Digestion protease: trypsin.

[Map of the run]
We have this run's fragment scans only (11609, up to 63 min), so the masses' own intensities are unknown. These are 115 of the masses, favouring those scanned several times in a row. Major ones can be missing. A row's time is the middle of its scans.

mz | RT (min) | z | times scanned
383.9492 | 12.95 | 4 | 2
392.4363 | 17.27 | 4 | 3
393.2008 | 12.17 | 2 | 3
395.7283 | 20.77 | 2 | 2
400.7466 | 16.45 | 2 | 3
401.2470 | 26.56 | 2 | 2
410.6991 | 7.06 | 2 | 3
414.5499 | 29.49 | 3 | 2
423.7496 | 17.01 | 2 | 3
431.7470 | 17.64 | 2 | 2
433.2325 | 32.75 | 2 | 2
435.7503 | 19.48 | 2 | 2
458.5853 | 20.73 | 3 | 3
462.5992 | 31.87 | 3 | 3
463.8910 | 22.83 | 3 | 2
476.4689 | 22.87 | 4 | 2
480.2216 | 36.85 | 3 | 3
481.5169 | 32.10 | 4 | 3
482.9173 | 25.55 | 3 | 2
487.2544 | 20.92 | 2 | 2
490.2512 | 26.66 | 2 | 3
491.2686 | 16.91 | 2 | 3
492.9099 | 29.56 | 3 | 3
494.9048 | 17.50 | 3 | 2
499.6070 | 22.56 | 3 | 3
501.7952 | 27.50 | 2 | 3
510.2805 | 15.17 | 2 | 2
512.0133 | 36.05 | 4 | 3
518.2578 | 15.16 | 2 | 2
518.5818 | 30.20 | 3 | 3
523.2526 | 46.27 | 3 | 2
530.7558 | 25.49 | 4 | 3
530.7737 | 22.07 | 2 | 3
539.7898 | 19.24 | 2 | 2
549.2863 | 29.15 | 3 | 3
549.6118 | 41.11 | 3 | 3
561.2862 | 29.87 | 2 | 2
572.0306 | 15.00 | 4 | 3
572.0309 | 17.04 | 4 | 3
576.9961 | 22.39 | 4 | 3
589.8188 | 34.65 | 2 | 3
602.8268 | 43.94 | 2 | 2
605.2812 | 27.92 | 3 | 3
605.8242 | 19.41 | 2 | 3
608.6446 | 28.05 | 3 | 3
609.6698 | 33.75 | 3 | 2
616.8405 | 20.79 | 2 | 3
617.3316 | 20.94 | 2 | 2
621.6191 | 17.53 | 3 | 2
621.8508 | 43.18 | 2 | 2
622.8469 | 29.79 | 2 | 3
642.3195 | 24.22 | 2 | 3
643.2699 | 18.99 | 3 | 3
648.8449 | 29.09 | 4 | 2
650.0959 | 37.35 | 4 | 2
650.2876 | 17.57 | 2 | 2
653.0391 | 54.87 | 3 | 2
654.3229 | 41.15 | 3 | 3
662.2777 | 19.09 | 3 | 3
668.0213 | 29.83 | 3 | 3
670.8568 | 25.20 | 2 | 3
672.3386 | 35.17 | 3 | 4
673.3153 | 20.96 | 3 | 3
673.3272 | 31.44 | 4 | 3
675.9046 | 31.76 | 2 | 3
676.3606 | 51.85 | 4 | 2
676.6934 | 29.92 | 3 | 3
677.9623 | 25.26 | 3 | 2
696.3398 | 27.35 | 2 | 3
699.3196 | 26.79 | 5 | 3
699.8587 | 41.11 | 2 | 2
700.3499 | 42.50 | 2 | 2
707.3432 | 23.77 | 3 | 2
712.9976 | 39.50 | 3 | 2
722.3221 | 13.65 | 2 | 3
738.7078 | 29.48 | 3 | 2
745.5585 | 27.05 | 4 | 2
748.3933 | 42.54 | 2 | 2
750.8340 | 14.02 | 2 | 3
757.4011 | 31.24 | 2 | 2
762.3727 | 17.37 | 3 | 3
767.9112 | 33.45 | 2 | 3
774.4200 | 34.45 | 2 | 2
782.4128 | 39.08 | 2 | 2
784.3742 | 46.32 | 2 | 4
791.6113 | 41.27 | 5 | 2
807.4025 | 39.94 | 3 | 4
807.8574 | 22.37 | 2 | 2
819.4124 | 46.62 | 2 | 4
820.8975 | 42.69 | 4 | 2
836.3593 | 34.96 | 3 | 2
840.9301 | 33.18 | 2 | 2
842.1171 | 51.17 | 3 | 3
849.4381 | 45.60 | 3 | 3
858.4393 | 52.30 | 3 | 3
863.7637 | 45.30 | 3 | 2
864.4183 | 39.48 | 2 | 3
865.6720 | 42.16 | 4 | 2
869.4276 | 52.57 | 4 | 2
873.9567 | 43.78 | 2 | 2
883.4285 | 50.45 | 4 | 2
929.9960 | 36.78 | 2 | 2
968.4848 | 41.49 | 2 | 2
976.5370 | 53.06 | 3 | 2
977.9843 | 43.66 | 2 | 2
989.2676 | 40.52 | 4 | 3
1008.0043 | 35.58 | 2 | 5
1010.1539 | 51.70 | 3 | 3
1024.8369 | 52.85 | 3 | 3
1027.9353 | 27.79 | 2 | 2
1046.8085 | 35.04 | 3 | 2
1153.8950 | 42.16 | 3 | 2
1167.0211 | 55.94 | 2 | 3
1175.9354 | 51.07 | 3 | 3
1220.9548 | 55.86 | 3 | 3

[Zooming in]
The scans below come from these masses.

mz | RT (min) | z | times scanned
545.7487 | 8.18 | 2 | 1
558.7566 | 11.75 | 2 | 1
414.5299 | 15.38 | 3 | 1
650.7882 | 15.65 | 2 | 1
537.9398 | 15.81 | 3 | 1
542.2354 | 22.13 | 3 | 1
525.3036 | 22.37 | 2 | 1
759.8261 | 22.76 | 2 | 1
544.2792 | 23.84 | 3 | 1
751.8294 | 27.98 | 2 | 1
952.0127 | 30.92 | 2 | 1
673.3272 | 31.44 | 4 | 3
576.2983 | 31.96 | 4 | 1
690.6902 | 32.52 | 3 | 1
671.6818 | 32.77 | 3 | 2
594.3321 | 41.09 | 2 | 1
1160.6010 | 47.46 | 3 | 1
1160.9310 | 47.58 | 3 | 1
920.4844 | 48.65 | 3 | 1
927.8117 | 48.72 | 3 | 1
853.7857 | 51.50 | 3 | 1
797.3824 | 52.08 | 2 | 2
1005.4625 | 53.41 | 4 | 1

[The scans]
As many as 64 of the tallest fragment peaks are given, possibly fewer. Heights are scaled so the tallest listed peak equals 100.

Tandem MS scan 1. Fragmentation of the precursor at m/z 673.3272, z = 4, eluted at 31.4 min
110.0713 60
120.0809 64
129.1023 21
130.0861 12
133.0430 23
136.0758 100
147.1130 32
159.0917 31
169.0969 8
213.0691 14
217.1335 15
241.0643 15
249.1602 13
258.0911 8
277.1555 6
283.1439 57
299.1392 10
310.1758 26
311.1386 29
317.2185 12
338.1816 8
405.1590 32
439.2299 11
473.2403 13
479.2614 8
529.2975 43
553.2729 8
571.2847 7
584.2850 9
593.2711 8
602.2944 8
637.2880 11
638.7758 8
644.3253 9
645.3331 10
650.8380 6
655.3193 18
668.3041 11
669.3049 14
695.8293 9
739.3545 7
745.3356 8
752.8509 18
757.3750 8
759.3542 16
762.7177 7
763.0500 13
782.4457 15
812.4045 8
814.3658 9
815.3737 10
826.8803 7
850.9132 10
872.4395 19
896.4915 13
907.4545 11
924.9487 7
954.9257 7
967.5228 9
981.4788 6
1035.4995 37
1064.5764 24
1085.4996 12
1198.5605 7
Leading candidate: C(+57.02)PFPSRPDN(+0.98)GFVNHPANPVLYYK (confidence 0.90)
Peak annotations: H immonium (110.0713); F immonium (120.0809); y1-H2O (129.1023); y1-NH3 (130.0861); a1 (133.0430); Y immonium (136.0758); y1 (147.1130); internal PA (169.0969); internal LY-CO (249.1602); b2 (258.0911); internal LY (277.1555); y2 (310.1758); b3 (405.1590); y11^3 (439.2299); y3 (473.2403); internal PANPV (479.2614); internal PSRPD (553.2729); b11^2 (638.7758); internal PSRPDN(+0.98) (668.3041); b18^3 (669.3049); y20^3 (762.7177); y20^3 13C (763.0500); y6 (782.4457); y7 (896.4915); y16^2 (924.9487); b17^2 (954.9257); y8 (967.5228); y9 (1064.5764)

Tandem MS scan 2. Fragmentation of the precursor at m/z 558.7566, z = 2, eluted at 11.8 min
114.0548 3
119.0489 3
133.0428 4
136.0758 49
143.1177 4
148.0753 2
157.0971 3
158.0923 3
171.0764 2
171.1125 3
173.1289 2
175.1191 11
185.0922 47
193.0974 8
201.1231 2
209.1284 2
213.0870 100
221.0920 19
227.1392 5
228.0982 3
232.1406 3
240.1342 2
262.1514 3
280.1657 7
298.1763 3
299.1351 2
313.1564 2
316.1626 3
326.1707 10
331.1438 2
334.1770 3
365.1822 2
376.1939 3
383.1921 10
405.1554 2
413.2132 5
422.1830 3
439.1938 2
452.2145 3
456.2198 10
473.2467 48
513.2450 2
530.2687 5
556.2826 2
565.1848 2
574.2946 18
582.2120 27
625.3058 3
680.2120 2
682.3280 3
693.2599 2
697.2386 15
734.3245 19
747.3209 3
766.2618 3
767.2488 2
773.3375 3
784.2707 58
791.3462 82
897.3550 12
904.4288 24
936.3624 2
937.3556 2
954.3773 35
Leading candidate: (+26.02)-ADIGC(+57.02)TPGSGR (confidence 0.80)
Peak annotations: C(cam) immonium (133.0428); internal IG-CO (143.1177); y1-NH3 (158.0923); internal IG (171.1125); y1 (175.1191); a2 (185.0922); b2 (213.0870); y2 (232.1406); a3 (298.1763); internal PGSG (299.1351); b3 (326.1707); internal IGC(+57.02) (331.1438); b4-H2O (365.1822); y4 (376.1939); b4 (383.1921); y5-NH3 (456.2198); y5 (473.2467); y6-H2O (556.2826); y6 (574.2946); y7 (734.3245); y8-H2O (773.3375); y8 (791.3462); y9 (904.4288)

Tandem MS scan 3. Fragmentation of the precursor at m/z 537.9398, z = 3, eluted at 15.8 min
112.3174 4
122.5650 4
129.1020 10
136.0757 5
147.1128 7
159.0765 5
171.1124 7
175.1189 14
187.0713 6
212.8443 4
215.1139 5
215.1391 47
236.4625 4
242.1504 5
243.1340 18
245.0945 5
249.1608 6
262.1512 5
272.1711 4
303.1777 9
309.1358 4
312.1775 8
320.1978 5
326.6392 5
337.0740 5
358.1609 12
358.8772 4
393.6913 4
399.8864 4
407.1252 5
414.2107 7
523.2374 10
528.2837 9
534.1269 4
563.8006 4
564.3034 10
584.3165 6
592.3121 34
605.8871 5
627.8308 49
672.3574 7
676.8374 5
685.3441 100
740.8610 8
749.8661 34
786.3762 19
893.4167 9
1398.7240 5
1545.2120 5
Leading candidate: LEDAGALRPQEEAGR (confidence 0.99)
Peak annotations: internal DA-CO (159.0765); y1 (175.1189); internal DA (187.0713); y2-NH3 (215.1139); a2 (215.1391); internal GAL (242.1504); b2 (243.1340); y3 (303.1777); b3 (358.1609); y7^2 (393.6913); y4-H2O (414.2107); y9^2 (528.2837); y10^2 (563.8006); y11^2 (592.3121); y12^2 (627.8308); y13-NH3^2 (676.8374); y13^2 (685.3441); y14-H2O^2 (740.8610); y14^2 (749.8661); y7 (786.3762)

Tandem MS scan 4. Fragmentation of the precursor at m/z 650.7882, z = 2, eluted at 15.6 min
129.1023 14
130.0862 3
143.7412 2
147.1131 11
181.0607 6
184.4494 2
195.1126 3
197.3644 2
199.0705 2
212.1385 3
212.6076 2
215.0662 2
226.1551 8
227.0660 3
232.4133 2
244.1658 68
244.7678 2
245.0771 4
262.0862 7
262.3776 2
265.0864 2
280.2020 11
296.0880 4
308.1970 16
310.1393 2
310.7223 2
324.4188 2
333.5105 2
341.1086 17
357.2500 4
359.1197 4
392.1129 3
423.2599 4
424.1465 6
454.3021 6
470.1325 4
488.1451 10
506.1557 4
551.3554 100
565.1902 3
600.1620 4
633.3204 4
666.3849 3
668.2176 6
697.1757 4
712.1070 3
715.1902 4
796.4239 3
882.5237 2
Leading candidate: EDNM(+15.99)EDPPLPK (confidence 0.99)
Peak annotations: y1-H2O (129.1023); y1-NH3 (130.0862); y1 (147.1131); internal PP (195.1126); y2-H2O (226.1551); b2-H2O (227.0660); y2 (244.1658); b2 (245.0771); internal NM(+15.99) (262.0862); internal PPL (308.1970); internal DPP (310.1393); b3-H2O (341.1086); y3 (357.2500); b3 (359.1197); internal M(+15.99)ED (392.1129); y4 (454.3021); b4-H2O (488.1451); b4 (506.1557); y5 (551.3554); y6 (666.3849)

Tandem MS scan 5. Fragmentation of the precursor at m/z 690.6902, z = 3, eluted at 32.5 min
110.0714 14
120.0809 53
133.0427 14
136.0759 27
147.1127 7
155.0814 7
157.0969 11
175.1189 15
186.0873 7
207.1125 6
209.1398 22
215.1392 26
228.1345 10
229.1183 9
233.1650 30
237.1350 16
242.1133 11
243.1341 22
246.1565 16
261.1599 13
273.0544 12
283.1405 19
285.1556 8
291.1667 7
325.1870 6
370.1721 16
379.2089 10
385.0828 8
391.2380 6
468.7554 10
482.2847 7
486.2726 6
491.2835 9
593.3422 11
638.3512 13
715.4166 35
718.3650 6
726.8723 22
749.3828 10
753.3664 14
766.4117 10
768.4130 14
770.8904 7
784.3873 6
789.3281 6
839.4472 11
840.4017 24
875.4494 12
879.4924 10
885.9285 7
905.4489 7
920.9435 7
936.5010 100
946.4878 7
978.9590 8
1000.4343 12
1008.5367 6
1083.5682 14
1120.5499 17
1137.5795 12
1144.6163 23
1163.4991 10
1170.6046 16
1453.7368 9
Leading candidate: VGLNFSPGQSFPASQAH(+57.02)LR (confidence 0.75)
Peak annotations: H immonium (110.0714); F immonium (120.0809); b2 (157.0969); y1 (175.1189); internal SPG (242.1133); internal PGQ (283.1405); internal GLN (285.1556); internal SPGQ (370.1721); internal AH(+57.02)L (379.2089); y8^2 (468.7554); y3 (482.2847); y13-NH3^2 (718.3650); y13^2 (726.8723); y6 (768.4130); y7 (839.4472); y8 (936.5010); y9 (1083.5682); y10 (1170.6046)

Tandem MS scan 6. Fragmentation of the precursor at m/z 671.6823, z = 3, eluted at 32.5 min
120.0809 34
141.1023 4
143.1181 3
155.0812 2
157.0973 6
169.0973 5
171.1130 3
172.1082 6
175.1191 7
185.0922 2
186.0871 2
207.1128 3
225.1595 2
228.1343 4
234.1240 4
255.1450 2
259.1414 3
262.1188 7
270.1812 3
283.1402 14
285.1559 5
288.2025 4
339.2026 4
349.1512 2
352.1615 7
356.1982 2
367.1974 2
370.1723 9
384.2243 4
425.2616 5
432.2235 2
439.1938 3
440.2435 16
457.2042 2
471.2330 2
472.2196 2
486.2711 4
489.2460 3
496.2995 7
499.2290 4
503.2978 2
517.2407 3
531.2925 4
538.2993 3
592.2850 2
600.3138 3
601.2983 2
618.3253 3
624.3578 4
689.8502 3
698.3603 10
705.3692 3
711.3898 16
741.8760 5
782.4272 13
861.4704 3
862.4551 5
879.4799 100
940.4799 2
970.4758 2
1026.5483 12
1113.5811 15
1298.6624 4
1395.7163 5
Leading candidate: VGLNFSPGQSFPASQAHLR (confidence 0.99)
Peak annotations: F immonium (120.0809); internal PA-CO (141.1023); internal GL-CO (143.1181); internal PG (155.0812); b2 (157.0973); internal PA (169.0973); internal GL (171.1130); y1 (175.1191); internal SP (185.0922); internal GQ (186.0871); internal LN (228.1343); internal NF-CO (234.1240); internal NF (262.1188); b3 (270.1812); internal PGQ (283.1402); internal GLN (285.1559); y2 (288.2025); internal NFS (349.1512); y6^2 (356.1982); b4-NH3 (367.1974); internal SPGQ (370.1723); b4 (384.2243); y3 (425.2616); internal GLNF (432.2235); y8^2 (440.2435); y4 (496.2995); a5 (503.2978); internal PGQSF (517.2407); b5 (531.2925); internal PASQAH (592.2850); b6-H2O (600.3138); b6-NH3 (601.2983); b6 (618.3253); y5 (624.3578); y13-NH3^2 (689.8502); y13^2 (698.3603); y6 (711.3898); y14^2 (741.8760); y7 (782.4272); y8-H2O (861.4704); y8-NH3 (862.4551); y8 (879.4799); y9 (1026.5483); y10 (1113.5811); y12 (1298.6624); y13 (1395.7163)

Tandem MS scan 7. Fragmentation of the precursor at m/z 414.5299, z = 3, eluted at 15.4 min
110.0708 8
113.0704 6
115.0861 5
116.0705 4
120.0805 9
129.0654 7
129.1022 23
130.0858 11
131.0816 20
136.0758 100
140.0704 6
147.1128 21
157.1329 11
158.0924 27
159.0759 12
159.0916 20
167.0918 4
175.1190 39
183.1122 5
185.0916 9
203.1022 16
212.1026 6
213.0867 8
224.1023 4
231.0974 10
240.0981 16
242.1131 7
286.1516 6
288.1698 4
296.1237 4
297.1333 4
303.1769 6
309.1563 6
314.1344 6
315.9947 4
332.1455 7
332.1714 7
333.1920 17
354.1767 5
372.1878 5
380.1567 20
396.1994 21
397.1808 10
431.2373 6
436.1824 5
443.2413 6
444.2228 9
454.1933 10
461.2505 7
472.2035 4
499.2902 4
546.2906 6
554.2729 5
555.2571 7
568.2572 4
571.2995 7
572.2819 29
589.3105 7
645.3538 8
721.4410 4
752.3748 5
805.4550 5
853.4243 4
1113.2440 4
Leading candidate: GTTETYQQWK (confidence 0.99)
Peak annotations: y1-H2O (129.1022); y1-NH3 (130.0858); a2 (131.0816); Y immonium (136.0758); y1 (147.1128); b2 (159.0759); W immonium (159.0916); b3-H2O (242.1131); internal TTE-H2O (314.1344); internal TTE (332.1455); y2 (333.1920); y3-H2O (443.2413); y3-NH3 (444.2228); y3 (461.2505); b5-H2O (472.2035); y4-H2O (571.2995); y4-NH3 (572.2819); y4 (589.3105); y5 (752.3748); y6 (853.4243)

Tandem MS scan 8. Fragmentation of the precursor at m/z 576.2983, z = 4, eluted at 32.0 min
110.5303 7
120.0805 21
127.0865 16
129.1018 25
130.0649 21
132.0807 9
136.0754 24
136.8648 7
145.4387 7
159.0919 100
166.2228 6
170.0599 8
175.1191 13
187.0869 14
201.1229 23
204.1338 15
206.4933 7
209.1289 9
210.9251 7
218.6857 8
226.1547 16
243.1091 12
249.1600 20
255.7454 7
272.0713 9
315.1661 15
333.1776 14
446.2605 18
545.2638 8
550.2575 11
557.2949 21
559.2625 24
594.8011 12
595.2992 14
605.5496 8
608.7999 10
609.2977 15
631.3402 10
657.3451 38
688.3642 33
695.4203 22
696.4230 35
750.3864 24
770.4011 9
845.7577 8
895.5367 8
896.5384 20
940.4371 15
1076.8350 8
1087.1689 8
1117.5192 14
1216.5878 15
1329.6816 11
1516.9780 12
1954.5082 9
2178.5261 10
Leading candidate: YLKTEHESEVLWVGNAIEGK (confidence 0.90)
Peak annotations: y1-H2O (129.1018); Y immonium (136.0754); W immonium (159.0919); y2 (204.1338); internal GNA (243.1091); a2 (249.1600); y3-H2O (315.1661); y3 (333.1776); y4 (446.2605); b9-H2O^2 (550.2575); b9^2 (559.2625); b10^2 (608.7999); b10^2 13C (609.2977); y6 (631.3402); b17^3 (657.3451); y7 (688.3642); y8-NH3 (770.4011); b9 (1117.5192); b10 (1216.5878); b11 (1329.6816)

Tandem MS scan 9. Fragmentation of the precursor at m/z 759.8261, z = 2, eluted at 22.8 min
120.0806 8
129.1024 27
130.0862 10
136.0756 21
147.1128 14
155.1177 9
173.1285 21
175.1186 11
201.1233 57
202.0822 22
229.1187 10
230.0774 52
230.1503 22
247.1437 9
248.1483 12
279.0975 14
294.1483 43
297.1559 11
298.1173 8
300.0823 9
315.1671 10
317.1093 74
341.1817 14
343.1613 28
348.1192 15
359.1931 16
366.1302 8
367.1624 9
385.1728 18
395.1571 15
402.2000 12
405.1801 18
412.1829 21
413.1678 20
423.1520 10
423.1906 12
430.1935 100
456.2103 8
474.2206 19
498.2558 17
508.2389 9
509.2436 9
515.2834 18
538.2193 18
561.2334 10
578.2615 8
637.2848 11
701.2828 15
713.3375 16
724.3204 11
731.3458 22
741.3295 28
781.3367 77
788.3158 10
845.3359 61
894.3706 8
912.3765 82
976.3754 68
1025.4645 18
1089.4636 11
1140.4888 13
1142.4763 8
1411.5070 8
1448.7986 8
Leading candidate: LSNDIMGSYDEM(+15.99)K (confidence 0.99)
Peak annotations: y1-H2O (129.1024); y1-NH3 (130.0862); Y immonium (136.0756); y1 (147.1128); a2 (173.1285); b2 (201.1233); internal SN (202.0822); internal DI (229.1187); internal ND (230.0774); y2-CH4SO (230.1503); internal YD (279.0975); y2 (294.1483); b3-H2O (297.1559); b3 (315.1671); internal SND (317.1093); internal NDI (343.1613); internal SYD-H2O (348.1192); y3-CH4SO (359.1931); internal SYD (366.1302); a4 (402.2000); y3-H2O (405.1801); b4-H2O (412.1829); b4-NH3 (413.1678); internal GSYD (423.1520); y3 (423.1906); b4 (430.1935); y4-CH4SO (474.2206); y4 (538.2193); y5-CH4SO (637.2848); y5 (701.2828); y6-CH4SO (724.3204); b7 (731.3458); y7-CH4SO (781.3367); y6 (788.3158); y7 (845.3359); y8-CH4SO (912.3765); y8 (976.3754); y9-CH4SO (1025.4645); y9 (1089.4636); y10-CH4SO (1140.4888)

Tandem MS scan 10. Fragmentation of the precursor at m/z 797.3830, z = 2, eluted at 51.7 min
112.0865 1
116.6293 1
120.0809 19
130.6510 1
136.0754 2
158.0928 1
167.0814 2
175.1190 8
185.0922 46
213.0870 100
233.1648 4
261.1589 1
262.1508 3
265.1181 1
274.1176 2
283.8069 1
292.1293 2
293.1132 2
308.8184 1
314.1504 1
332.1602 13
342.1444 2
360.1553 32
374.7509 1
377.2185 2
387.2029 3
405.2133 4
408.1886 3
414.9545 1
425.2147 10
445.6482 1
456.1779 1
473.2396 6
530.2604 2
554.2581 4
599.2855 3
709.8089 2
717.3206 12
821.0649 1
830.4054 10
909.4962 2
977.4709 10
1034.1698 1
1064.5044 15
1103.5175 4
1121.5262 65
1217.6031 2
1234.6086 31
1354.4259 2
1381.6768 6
Leading candidate: (+26.02)-DAFLGSFLYEYSR (confidence 0.85)
Peak annotations: R-NH3 immonium (112.0865); F immonium (120.0809); Y immonium (136.0754); y1-NH3 (158.0928); y1 (175.1190); a2 (185.0922); b2 (213.0870); internal FL-CO (233.1648); internal FL (261.1589); y2 (262.1508); internal YE-CO (265.1181); internal GSF-H2O (274.1176); internal GSF (292.1293); internal YE (293.1132); a3 (332.1602); b3-H2O (342.1444); b3 (360.1553); internal FLGS (405.2133); y3-NH3 (408.1886); y3 (425.2147); internal YEY (456.1779); b4 (473.2396); b5 (530.2604); y4 (554.2581); b6-H2O (599.2855); y5 (717.3206); y6 (830.4054); y7 (977.4709); y8 (1064.5044); y9-H2O (1103.5175); y9 (1121.5262); y10 (1234.6086); y11 (1381.6768)

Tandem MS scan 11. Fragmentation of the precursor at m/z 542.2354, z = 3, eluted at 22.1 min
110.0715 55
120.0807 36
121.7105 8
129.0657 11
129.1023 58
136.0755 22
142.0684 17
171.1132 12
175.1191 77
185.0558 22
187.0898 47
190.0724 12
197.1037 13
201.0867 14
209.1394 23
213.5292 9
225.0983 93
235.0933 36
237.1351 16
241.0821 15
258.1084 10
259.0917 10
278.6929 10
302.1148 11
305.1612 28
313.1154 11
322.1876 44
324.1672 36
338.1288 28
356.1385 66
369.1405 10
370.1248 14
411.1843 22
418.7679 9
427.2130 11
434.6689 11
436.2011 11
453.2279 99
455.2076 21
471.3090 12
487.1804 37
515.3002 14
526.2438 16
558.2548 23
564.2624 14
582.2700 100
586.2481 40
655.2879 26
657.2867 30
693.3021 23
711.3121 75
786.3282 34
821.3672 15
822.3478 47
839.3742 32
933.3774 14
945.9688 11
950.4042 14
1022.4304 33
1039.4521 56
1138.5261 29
Leading candidate: MMSHVAEQEEMFR (confidence 0.99)
Peak annotations: H immonium (110.0715); F immonium (120.0807); internal VA (171.1132); y1 (175.1191); internal SH-CO (197.1037); internal AE (201.0867); internal HV-CO (209.1394); internal SH (225.0983); a2 (235.0933); internal HV (237.1351); internal EE-H2O (241.0821); internal EQ (258.1084); internal EE (259.0917); y2-NH3 (305.1612); y2 (322.1876); internal SHV (324.1672); internal MSH-H2O (338.1288); internal MSH (356.1385); y6-H2O^2 (411.1843); y3-NH3 (436.2011); y3 (453.2279); internal MSHV (455.2076); b4 (487.1804); a5 (558.2548); y4-H2O (564.2624); y4 (582.2700); b5 (586.2481); b6 (657.2867); y5-H2O (693.3021); y5 (711.3121); b7 (786.3282); y6-H2O (821.3672); y6-NH3 (822.3478); y6 (839.3742); y7-H2O (950.4042); y8-NH3 (1022.4304); y8 (1039.4521); y9 (1138.5261)

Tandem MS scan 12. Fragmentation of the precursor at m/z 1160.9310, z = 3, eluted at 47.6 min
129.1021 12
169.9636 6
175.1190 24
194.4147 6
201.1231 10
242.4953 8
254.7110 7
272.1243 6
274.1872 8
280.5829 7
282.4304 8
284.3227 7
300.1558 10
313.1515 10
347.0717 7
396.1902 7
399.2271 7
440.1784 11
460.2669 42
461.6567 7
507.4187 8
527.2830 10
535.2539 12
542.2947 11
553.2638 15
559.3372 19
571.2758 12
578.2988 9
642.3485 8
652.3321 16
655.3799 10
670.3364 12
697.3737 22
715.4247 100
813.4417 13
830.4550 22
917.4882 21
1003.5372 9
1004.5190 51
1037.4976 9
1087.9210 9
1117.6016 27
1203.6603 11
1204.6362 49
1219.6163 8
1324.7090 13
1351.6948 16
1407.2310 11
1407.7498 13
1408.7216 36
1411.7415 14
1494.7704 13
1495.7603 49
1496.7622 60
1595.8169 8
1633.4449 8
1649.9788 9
Leading candidate: ESGPSLVKPSQTLSLTC(+57.02)TVSGFSLSSN(+0.98)GVVWVR (confidence 0.99)
Peak annotations: y1 (175.1190); internal SL (201.1231); internal N(+0.98)GV (272.1243); y2 (274.1872); internal PSQ (313.1515); b5-H2O (440.1784); y3 (460.2669); internal PSQTL (527.2830); b6-H2O (553.2638); y4 (559.3372); b6 (571.2758); a7 (642.3485); b7-H2O (652.3321); b7 (670.3364); b14-H2O^2 (697.3737); y6 (715.4247); b16^2 (813.4417); y7 (830.4550); y8 (917.4882); y9 (1004.5190); y10 (1117.6016); y11 (1204.6362); b13 (1324.7090); y12 (1351.6948); y13 (1408.7216); b14 (1411.7415); y14 (1495.7603); y14 13C (1496.7622); y30-NH3^2 (1595.8169)

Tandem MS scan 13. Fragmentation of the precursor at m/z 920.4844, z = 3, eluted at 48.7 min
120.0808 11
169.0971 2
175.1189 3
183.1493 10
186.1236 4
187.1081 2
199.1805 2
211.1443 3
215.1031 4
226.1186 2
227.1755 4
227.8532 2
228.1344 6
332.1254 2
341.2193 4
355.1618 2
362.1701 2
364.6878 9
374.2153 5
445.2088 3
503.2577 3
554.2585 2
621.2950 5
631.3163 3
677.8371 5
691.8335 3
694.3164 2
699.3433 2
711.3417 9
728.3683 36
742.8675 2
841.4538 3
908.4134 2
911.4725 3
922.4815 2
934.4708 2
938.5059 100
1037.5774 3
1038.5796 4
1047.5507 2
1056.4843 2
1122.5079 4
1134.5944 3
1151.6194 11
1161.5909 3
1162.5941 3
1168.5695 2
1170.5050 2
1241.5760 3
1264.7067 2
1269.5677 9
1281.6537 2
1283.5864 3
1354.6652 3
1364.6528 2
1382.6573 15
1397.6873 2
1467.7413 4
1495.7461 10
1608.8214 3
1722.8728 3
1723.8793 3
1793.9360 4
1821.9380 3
Leading candidate: VDFSLSSDRDFILLNVPIPQEQAR (confidence 0.99)
Peak annotations: F immonium (120.0808); y1 (175.1189); internal PI-CO (183.1493); a2 (187.1081); internal IL-CO (199.1805); internal PI (211.1443); b2 (215.1031); internal PQ (226.1186); internal IL (227.1755); internal LN (228.1344); internal LLN (341.2193); internal PQE (355.1618); b3 (362.1701); y6^2 (364.6878); y3 (374.2153); y4 (503.2577); internal PQEQA (554.2585); y5 (631.3163); b12^2 (691.8335); y6-NH3 (711.3417); y6 (728.3683); y7 (841.4538); b16^2 (911.4725); y8 (938.5059); y9 (1037.5774); y9 13C (1038.5796); y18-NH3^2 (1047.5507); b10 (1122.5079); y10-NH3 (1134.5944); y10 (1151.6194); a11 (1241.5760); y11 (1264.7067); b11 (1269.5677); a12 (1354.6652); b12-H2O (1364.6528); b12 (1382.6573); a13 (1467.7413); b13 (1495.7461); b14 (1608.8214); b15 (1722.8728); b15 13C (1723.8793); a16 (1793.9360); b16 (1821.9380)

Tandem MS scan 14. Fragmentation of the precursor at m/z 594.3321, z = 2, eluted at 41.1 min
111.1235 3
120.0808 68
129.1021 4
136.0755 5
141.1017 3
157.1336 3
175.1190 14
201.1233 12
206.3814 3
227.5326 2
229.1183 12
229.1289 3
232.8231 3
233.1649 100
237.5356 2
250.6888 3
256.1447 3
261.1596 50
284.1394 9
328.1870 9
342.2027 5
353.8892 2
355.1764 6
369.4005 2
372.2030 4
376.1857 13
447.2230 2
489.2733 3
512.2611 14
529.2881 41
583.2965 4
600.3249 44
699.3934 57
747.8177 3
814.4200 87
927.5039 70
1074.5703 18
Leading candidate: IFIDVAPWAR (confidence 0.99)
Peak annotations: F immonium (120.0808); y1 (175.1190); internal ID-CO (201.1233); internal ID (229.1183); y2-NH3 (229.1289); a2 (233.1649); internal PW-CO (256.1447); b2 (261.1596); internal PW (284.1394); internal IDV (328.1870); internal APW (355.1764); internal FID (376.1857); b4 (489.2733); y4-NH3 (512.2611); y4 (529.2881); y5-NH3 (583.2965); y5 (600.3249); y6 (699.3934); y7 (814.4200); y8 (927.5039); y9 (1074.5703)

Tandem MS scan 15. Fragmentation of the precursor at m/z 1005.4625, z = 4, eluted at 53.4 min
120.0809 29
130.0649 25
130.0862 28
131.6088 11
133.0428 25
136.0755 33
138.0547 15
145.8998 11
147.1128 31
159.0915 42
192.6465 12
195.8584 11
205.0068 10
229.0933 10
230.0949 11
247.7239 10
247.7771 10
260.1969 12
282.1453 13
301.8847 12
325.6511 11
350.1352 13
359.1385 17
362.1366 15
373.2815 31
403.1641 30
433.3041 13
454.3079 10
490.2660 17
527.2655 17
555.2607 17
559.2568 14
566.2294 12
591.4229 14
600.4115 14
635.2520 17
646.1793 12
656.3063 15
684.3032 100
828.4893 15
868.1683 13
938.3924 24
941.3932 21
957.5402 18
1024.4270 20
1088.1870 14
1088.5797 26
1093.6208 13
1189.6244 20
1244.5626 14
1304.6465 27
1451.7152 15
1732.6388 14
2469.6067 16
Leading candidate: ESYC(+57.02)LEGVWTTPPSC(+57.02)LEPC(+57.02)TLSFDTMENNNLLLK (confidence 0.90)
Peak annotations: F immonium (120.0809); y1-NH3 (130.0862); C(cam) immonium (133.0428); Y immonium (136.0755); y1 (147.1128); W immonium (159.0915); y2 (260.1969); internal PPS (282.1453); internal SFD (350.1352); internal PC(+57.02)T (359.1385); b3-H2O (362.1366); y3 (373.2815); internal C(+57.02)LE (403.1641); internal PPSC(+57.02)L (555.2607); internal PC(+57.02)TLS (559.2568); internal YC(+57.02)LE (566.2294); y5 (600.4115); b5-H2O (635.2520); internal PPSC(+57.02)LE (684.3032); y7 (828.4893); b8 (938.3924); y8 (957.5402); y9 (1088.5797); y10 (1189.6244); y11 (1304.6465); y12 (1451.7152)

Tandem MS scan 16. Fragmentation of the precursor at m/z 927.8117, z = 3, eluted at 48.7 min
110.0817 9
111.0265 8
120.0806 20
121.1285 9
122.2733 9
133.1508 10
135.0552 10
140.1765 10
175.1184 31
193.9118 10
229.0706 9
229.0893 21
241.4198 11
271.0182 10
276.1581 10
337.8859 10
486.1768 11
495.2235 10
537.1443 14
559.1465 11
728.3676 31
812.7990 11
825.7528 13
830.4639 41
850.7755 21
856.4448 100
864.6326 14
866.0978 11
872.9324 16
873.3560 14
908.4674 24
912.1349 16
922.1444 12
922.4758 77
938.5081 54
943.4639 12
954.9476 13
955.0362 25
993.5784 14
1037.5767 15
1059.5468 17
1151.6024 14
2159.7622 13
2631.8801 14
Leading candidate: VDFSLSSDRDFILLNVPIPQEQAR, carrying a sodium ion in place of a proton (+21.982 Da) at an undetermined site (confidence 0.40)
Peak annotations: F immonium (120.0806); y1 (175.1184); y6 (728.3676); b15^2 (872.9324); b8 (873.3560); prec-NH3^3 (922.1444); b16^2 (922.4758); y8 (938.5081); y16^2 (955.0362); y9 (1037.5767); y10 (1151.6024)

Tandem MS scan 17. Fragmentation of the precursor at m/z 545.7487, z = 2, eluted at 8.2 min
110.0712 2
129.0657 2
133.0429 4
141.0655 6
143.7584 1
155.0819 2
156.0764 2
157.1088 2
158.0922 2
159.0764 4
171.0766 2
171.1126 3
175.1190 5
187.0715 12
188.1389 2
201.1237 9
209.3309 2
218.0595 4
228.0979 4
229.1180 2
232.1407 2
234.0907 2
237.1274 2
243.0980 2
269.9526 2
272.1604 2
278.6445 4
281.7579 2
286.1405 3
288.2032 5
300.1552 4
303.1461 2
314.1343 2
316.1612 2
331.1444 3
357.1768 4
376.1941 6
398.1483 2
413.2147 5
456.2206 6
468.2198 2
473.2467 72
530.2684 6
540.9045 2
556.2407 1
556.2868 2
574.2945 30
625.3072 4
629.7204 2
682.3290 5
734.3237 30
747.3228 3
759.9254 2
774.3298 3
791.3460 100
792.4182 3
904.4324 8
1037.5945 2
Leading candidate: ADIGC(+57.02)TPGSGR (confidence 0.99)
Peak annotations: C(cam) immonium (133.0429); internal PG (155.0819); y1-H2O (157.1088); y1-NH3 (158.0922); a2 (159.0764); internal IG (171.1126); y1 (175.1190); b2 (187.0715); internal DI-CO (201.1237); internal GC(+57.02) (218.0595); internal DI (229.1180); y2 (232.1407); y5^2 (237.1274); a3 (272.1604); y6-H2O^2 (278.6445); internal DIG (286.1405); b3 (300.1552); internal IGC(+57.02) (331.1444); b4 (357.1768); y4 (376.1941); y5-NH3 (456.2206); y5 (473.2467); y6-H2O (556.2868); y6 (574.2945); y7 (734.3237); y8 (791.3460); y9 (904.4324)

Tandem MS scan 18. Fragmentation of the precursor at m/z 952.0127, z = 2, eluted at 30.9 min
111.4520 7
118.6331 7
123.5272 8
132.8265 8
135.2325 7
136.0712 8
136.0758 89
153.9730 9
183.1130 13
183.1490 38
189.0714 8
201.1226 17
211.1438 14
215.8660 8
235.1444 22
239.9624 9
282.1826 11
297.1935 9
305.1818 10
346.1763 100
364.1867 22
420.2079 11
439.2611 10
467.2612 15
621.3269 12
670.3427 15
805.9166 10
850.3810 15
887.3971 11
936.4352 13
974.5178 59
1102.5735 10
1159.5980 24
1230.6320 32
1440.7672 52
Leading candidate: VTYVPIAGGAPSAVTVDGTK (confidence 0.90)
Peak annotations: Y immonium (136.0758); b2-H2O (183.1130); internal PI-CO (183.1490); b2 (201.1226); internal PI (211.1438); internal PIA (282.1826); y3 (305.1818); b3-H2O (346.1763); b3 (364.1867); y4 (420.2079); internal PIAGGA (467.2612); y10 (974.5178); y12 (1102.5735); y13 (1159.5980); y14 (1230.6320); y16 (1440.7672)

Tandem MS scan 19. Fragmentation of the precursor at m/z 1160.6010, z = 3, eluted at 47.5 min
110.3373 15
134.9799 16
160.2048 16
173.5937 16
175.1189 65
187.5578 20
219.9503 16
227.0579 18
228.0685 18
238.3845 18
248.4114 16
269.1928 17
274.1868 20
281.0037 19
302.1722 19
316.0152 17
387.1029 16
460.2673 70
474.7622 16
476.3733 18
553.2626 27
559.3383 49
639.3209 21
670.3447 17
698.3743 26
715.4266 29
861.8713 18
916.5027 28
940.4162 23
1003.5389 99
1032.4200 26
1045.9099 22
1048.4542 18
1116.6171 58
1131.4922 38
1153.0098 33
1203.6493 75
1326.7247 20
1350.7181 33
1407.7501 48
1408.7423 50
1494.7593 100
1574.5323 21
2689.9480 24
Relative to scan 12, this peptide measures about 0.99 Da lighter. Shared peaks include scan 12's b7, y1, y2, y3, y4 and y6. Moved by the same mass: scan 12's y8 to 916.5027, y9 to 1003.5389, y10 to 1116.6171, y11 to 1203.6493, y12 to 1350.7181.
Leading candidate: ESGPSLVKPSQTLSLTC(+57.02)TVSGFSLSSNGVVWVR (confidence 0.90)
Peak annotations: y1 (175.1189); y2 (274.1868); internal TLS (302.1722); y3 (460.2673); b6-H2O (553.2626); y4 (559.3383); b7 (670.3447); y6 (715.4266); y8 (916.5027); y9 (1003.5389); y10 (1116.6171); y11 (1203.6493); y12 (1350.7181); y13 (1407.7501); y13 13C (1408.7423); y14 (1494.7593)

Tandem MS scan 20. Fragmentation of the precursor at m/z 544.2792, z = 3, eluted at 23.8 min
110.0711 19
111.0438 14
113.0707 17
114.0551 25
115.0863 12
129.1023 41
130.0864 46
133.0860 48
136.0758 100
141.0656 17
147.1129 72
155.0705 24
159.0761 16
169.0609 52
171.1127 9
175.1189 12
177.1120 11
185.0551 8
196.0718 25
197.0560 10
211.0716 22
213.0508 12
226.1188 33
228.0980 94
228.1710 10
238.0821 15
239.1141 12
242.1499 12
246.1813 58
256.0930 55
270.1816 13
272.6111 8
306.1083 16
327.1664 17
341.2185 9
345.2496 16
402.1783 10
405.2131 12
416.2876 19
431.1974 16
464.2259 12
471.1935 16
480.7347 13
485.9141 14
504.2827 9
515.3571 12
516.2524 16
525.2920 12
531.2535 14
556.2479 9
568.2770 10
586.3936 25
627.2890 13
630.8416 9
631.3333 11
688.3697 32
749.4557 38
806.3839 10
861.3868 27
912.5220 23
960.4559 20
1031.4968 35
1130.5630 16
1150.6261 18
Leading candidate: (+26.02)-DNPQTHYYAVAVVK (confidence 0.80)
Peak annotations: H immonium (110.0711); a1 (114.0551); y1-H2O (129.1023); y1-NH3 (130.0864); Y immonium (136.0758); y1 (147.1129); internal AV (171.1127); internal PQ (226.1188); a2 (228.0980); y2-H2O (228.1710); b2-H2O (238.0821); internal TH (239.1141); internal AVA (242.1499); y2 (246.1813); b2 (256.0930); internal VAV (270.1816); internal PQT (327.1664); internal AVAV (341.2185); y3 (345.2496); internal THY (402.1783); internal YAVA (405.2131); y4 (416.2876); internal PQTH (464.2259); y5 (515.3571); y9^2 (525.2920); y6 (586.3936); internal PQTHY (627.2890); y11-H2O^2 (630.8416); y11-NH3^2 (631.3333); y12^2 (688.3697); y7 (749.4557); y8 (912.5220); y10 (1150.6261)

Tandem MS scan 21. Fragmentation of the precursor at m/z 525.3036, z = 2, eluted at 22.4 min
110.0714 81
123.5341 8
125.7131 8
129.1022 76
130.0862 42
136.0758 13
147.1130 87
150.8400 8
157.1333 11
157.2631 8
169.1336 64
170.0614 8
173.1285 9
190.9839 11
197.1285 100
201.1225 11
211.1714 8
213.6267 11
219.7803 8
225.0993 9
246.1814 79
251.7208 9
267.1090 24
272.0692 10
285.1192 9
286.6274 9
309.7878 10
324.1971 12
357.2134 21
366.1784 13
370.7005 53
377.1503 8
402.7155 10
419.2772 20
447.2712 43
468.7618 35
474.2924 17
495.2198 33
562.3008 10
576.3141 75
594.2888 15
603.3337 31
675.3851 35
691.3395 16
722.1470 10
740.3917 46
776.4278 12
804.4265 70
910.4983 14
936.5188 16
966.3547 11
Leading candidate: (+26.02)-IGLHEVEVK (confidence 0.75)
Peak annotations: H immonium (110.0714); y1-H2O (129.1022); y1-NH3 (130.0862); y1 (147.1130); a2 (169.1336); b2 (197.1285); y2 (246.1814); internal HE (267.1090); y3-H2O (357.2134); internal HEV (366.1784); y6^2 (370.7005); b7^2 (402.7155); a4 (419.2772); b4 (447.2712); y4 (474.2924); internal HEVE (495.2198); b5 (576.3141); y5 (603.3337); b6 (675.3851); y6 (740.3917); a7 (776.4278); b7 (804.4265); y8 (910.4983)

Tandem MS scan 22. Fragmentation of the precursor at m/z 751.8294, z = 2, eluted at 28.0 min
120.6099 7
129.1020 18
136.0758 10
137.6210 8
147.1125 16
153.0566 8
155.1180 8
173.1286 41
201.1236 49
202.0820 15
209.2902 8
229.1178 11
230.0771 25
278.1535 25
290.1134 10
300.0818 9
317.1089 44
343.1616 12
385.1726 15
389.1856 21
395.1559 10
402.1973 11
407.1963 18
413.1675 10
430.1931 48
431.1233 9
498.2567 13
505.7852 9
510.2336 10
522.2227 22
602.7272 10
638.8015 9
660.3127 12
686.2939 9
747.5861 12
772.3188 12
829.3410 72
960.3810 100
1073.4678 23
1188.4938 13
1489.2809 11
Compared with scan 9, this peptide measures about 15.99 Da lighter. Recurring here: that scan's b2, b4 and y1. Shifted by that mass: scan 9's y2 to 278.1535, y3 to 407.1963, y4 to 522.2227, y6 to 772.3188, y7 to 829.3410.
Leading candidate: LSNDIMGSYDEMK (confidence 0.99)
Peak annotations: y1-H2O (129.1020); Y immonium (136.0758); y1 (147.1125); a2 (173.1286); b2 (201.1236); internal SN (202.0820); internal DI (229.1178); internal ND (230.0771); y2 (278.1535); internal SND (317.1089); internal NDI (343.1616); y3-H2O (389.1856); a4 (402.1973); y3 (407.1963); b4-NH3 (413.1675); b4 (430.1931); y4 (522.2227); y6 (772.3188); y7 (829.3410); y8 (960.3810); y9 (1073.4678); y10 (1188.4938)

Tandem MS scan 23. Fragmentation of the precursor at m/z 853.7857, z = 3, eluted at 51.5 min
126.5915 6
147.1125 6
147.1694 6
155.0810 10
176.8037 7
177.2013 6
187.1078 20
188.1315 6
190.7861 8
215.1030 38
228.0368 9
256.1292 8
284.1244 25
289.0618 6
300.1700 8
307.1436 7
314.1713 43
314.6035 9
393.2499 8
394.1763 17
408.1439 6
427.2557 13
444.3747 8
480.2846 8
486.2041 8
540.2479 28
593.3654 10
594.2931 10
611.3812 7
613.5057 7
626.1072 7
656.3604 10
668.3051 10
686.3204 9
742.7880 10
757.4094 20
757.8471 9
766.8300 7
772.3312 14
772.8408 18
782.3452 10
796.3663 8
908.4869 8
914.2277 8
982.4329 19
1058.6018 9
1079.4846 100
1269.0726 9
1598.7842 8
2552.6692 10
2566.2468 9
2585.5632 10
Leading candidate: DVVLTQTPLSLSIIPGEMASISC(+57.02)K (confidence 0.99)
Peak annotations: y1 (147.1125); internal PG (155.0810); a2 (187.1078); b2 (215.1030); internal PGE (284.1244); y2 (307.1436); b3 (314.1713); y3 (394.1763); b4 (427.2557); internal PGEMA (486.2041); y10^2 (540.2479); y5 (594.2931); internal PLSLSI (611.3812); b6 (656.3604); b7 (757.4094); y7 (796.3663); y9 (982.4329); y10 (1079.4846)

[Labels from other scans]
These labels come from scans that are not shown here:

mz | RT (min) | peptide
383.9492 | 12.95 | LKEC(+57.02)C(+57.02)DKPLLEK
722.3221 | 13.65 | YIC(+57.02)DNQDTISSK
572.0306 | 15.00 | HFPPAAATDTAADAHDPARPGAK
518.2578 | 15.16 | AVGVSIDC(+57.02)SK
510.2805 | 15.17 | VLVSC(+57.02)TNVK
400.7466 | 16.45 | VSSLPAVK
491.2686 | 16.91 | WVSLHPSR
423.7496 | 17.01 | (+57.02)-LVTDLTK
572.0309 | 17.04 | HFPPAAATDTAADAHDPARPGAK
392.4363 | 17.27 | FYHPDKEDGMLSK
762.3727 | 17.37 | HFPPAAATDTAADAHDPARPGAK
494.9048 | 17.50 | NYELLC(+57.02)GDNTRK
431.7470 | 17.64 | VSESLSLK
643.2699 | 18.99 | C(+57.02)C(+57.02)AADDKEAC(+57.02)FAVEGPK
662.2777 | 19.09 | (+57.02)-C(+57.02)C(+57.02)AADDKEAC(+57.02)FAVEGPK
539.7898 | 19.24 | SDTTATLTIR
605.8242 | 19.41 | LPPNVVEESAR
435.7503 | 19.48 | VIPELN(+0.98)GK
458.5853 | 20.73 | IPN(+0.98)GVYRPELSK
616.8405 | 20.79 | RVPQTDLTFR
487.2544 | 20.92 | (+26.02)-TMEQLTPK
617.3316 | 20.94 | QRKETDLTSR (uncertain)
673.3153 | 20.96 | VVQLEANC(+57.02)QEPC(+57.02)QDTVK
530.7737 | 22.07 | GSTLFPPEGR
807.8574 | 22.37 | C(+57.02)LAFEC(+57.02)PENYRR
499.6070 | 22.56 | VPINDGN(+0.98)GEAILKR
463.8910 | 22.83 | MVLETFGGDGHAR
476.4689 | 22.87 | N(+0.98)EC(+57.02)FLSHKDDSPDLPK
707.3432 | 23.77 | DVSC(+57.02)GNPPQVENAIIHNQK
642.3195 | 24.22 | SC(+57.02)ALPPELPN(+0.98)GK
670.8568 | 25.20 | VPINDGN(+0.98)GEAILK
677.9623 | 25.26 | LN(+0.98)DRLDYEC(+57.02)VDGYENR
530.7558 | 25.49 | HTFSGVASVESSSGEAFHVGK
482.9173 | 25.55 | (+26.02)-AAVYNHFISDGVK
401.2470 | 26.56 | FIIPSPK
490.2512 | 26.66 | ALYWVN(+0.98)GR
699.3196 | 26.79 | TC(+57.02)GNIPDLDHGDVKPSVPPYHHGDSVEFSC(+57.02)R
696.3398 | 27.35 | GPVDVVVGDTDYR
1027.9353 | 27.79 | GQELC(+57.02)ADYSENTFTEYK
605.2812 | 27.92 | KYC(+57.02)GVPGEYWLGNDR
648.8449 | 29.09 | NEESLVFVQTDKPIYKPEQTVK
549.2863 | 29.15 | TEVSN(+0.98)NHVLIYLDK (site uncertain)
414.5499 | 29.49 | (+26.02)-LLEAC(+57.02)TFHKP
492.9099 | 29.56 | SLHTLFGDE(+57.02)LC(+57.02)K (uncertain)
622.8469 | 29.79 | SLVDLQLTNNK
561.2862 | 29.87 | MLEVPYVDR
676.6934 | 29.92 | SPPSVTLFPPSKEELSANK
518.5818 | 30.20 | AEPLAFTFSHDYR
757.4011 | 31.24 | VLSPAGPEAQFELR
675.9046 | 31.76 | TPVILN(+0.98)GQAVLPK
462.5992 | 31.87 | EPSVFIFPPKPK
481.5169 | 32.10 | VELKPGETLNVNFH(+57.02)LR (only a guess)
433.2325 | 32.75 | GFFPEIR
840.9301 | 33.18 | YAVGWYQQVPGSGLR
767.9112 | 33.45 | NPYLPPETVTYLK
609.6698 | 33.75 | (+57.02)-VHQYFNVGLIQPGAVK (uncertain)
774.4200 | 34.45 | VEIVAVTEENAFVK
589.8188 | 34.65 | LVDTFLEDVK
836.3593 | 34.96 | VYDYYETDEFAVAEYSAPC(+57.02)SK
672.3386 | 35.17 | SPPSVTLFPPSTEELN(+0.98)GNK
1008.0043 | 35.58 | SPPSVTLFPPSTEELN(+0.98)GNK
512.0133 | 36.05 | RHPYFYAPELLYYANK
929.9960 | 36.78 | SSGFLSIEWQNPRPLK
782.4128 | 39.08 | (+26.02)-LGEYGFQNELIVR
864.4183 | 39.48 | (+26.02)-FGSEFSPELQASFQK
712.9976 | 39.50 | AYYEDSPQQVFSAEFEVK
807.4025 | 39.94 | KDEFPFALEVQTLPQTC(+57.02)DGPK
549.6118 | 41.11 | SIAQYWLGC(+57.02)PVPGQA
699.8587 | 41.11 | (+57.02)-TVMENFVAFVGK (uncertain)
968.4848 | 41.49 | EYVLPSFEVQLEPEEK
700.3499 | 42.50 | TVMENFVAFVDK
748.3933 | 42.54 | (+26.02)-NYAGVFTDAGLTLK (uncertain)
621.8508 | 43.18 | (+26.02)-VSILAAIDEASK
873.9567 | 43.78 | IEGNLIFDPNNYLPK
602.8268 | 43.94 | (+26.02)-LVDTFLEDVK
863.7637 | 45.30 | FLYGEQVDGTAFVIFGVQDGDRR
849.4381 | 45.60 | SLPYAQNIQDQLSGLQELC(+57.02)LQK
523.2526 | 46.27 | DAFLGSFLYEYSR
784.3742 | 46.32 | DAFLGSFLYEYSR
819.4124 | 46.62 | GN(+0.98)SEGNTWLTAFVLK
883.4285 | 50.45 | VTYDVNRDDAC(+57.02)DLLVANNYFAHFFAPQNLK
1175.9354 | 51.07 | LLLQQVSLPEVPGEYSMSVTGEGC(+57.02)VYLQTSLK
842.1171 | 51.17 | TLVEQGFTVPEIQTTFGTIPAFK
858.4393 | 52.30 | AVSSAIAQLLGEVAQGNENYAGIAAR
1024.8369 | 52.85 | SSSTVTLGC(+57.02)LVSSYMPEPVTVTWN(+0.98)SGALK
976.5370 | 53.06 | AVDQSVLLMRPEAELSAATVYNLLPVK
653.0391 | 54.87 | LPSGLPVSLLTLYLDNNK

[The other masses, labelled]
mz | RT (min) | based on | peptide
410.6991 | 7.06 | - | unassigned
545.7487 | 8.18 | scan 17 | ADIGC(+57.02)TPGSGR
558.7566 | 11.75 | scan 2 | (+26.02)-ADIGC(+57.02)TPGSGR (uncertain)
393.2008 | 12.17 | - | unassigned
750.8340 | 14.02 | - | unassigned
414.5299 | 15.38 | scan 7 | GTTETYQQWK
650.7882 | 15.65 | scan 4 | EDNM(+15.99)EDPPLPK
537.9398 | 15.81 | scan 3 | LEDAGALRPQEEAGR
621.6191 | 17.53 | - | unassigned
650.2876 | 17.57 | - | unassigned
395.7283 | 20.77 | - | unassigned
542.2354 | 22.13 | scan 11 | MMSHVAEQEEMFR
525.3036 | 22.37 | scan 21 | (+26.02)-IGLHEVEVK (uncertain)
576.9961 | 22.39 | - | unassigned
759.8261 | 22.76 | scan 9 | LSNDIMGSYDEM(+15.99)K
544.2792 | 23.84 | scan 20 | (+26.02)-DNPQTHYYAVAVVK (uncertain)
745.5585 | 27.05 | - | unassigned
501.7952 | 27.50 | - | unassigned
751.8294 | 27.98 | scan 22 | LSNDIMGSYDEMK
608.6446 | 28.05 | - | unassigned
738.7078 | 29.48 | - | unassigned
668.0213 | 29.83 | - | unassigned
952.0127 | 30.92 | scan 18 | VTYVPIAGGAPSAVTVDGTK
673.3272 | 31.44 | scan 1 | C(+57.02)PFPSRPDN(+0.98)GFVNHPANPVLYYK
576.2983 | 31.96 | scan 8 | YLKTEHESEVLWVGNAIEGK
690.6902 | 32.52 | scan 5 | VGLNFSPGQSFPASQAH(+57.02)LR (uncertain)
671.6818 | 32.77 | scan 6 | VGLNFSPGQSFPASQAHLR
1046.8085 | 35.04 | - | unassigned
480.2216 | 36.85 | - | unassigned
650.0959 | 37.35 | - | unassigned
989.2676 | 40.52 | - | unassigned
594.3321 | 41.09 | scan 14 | IFIDVAPWAR
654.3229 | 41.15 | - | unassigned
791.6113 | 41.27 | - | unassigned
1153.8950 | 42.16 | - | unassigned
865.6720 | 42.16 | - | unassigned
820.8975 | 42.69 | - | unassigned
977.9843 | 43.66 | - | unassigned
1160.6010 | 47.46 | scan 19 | ESGPSLVKPSQTLSLTC(+57.02)TVSGFSLSSNGVVWVR
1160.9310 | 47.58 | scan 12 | ESGPSLVKPSQTLSLTC(+57.02)TVSGFSLSSN(+0.98)GVVWVR
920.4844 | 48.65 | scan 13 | VDFSLSSDRDFILLNVPIPQEQAR
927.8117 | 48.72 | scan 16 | VDFSLSSDRDFILLNVPIPQEQAR + a sodium ion in place of a proton (+21.982 Da) (site open) (only a guess)
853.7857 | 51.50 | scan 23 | DVVLTQTPLSLSIIPGEMASISC(+57.02)K
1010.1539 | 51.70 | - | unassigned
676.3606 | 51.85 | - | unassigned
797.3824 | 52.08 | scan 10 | (+26.02)-DAFLGSFLYEYSR
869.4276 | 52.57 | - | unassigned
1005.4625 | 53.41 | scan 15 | ESYC(+57.02)LEGVWTTPPSC(+57.02)LEPC(+57.02)TLSFDTMENNNLLLK
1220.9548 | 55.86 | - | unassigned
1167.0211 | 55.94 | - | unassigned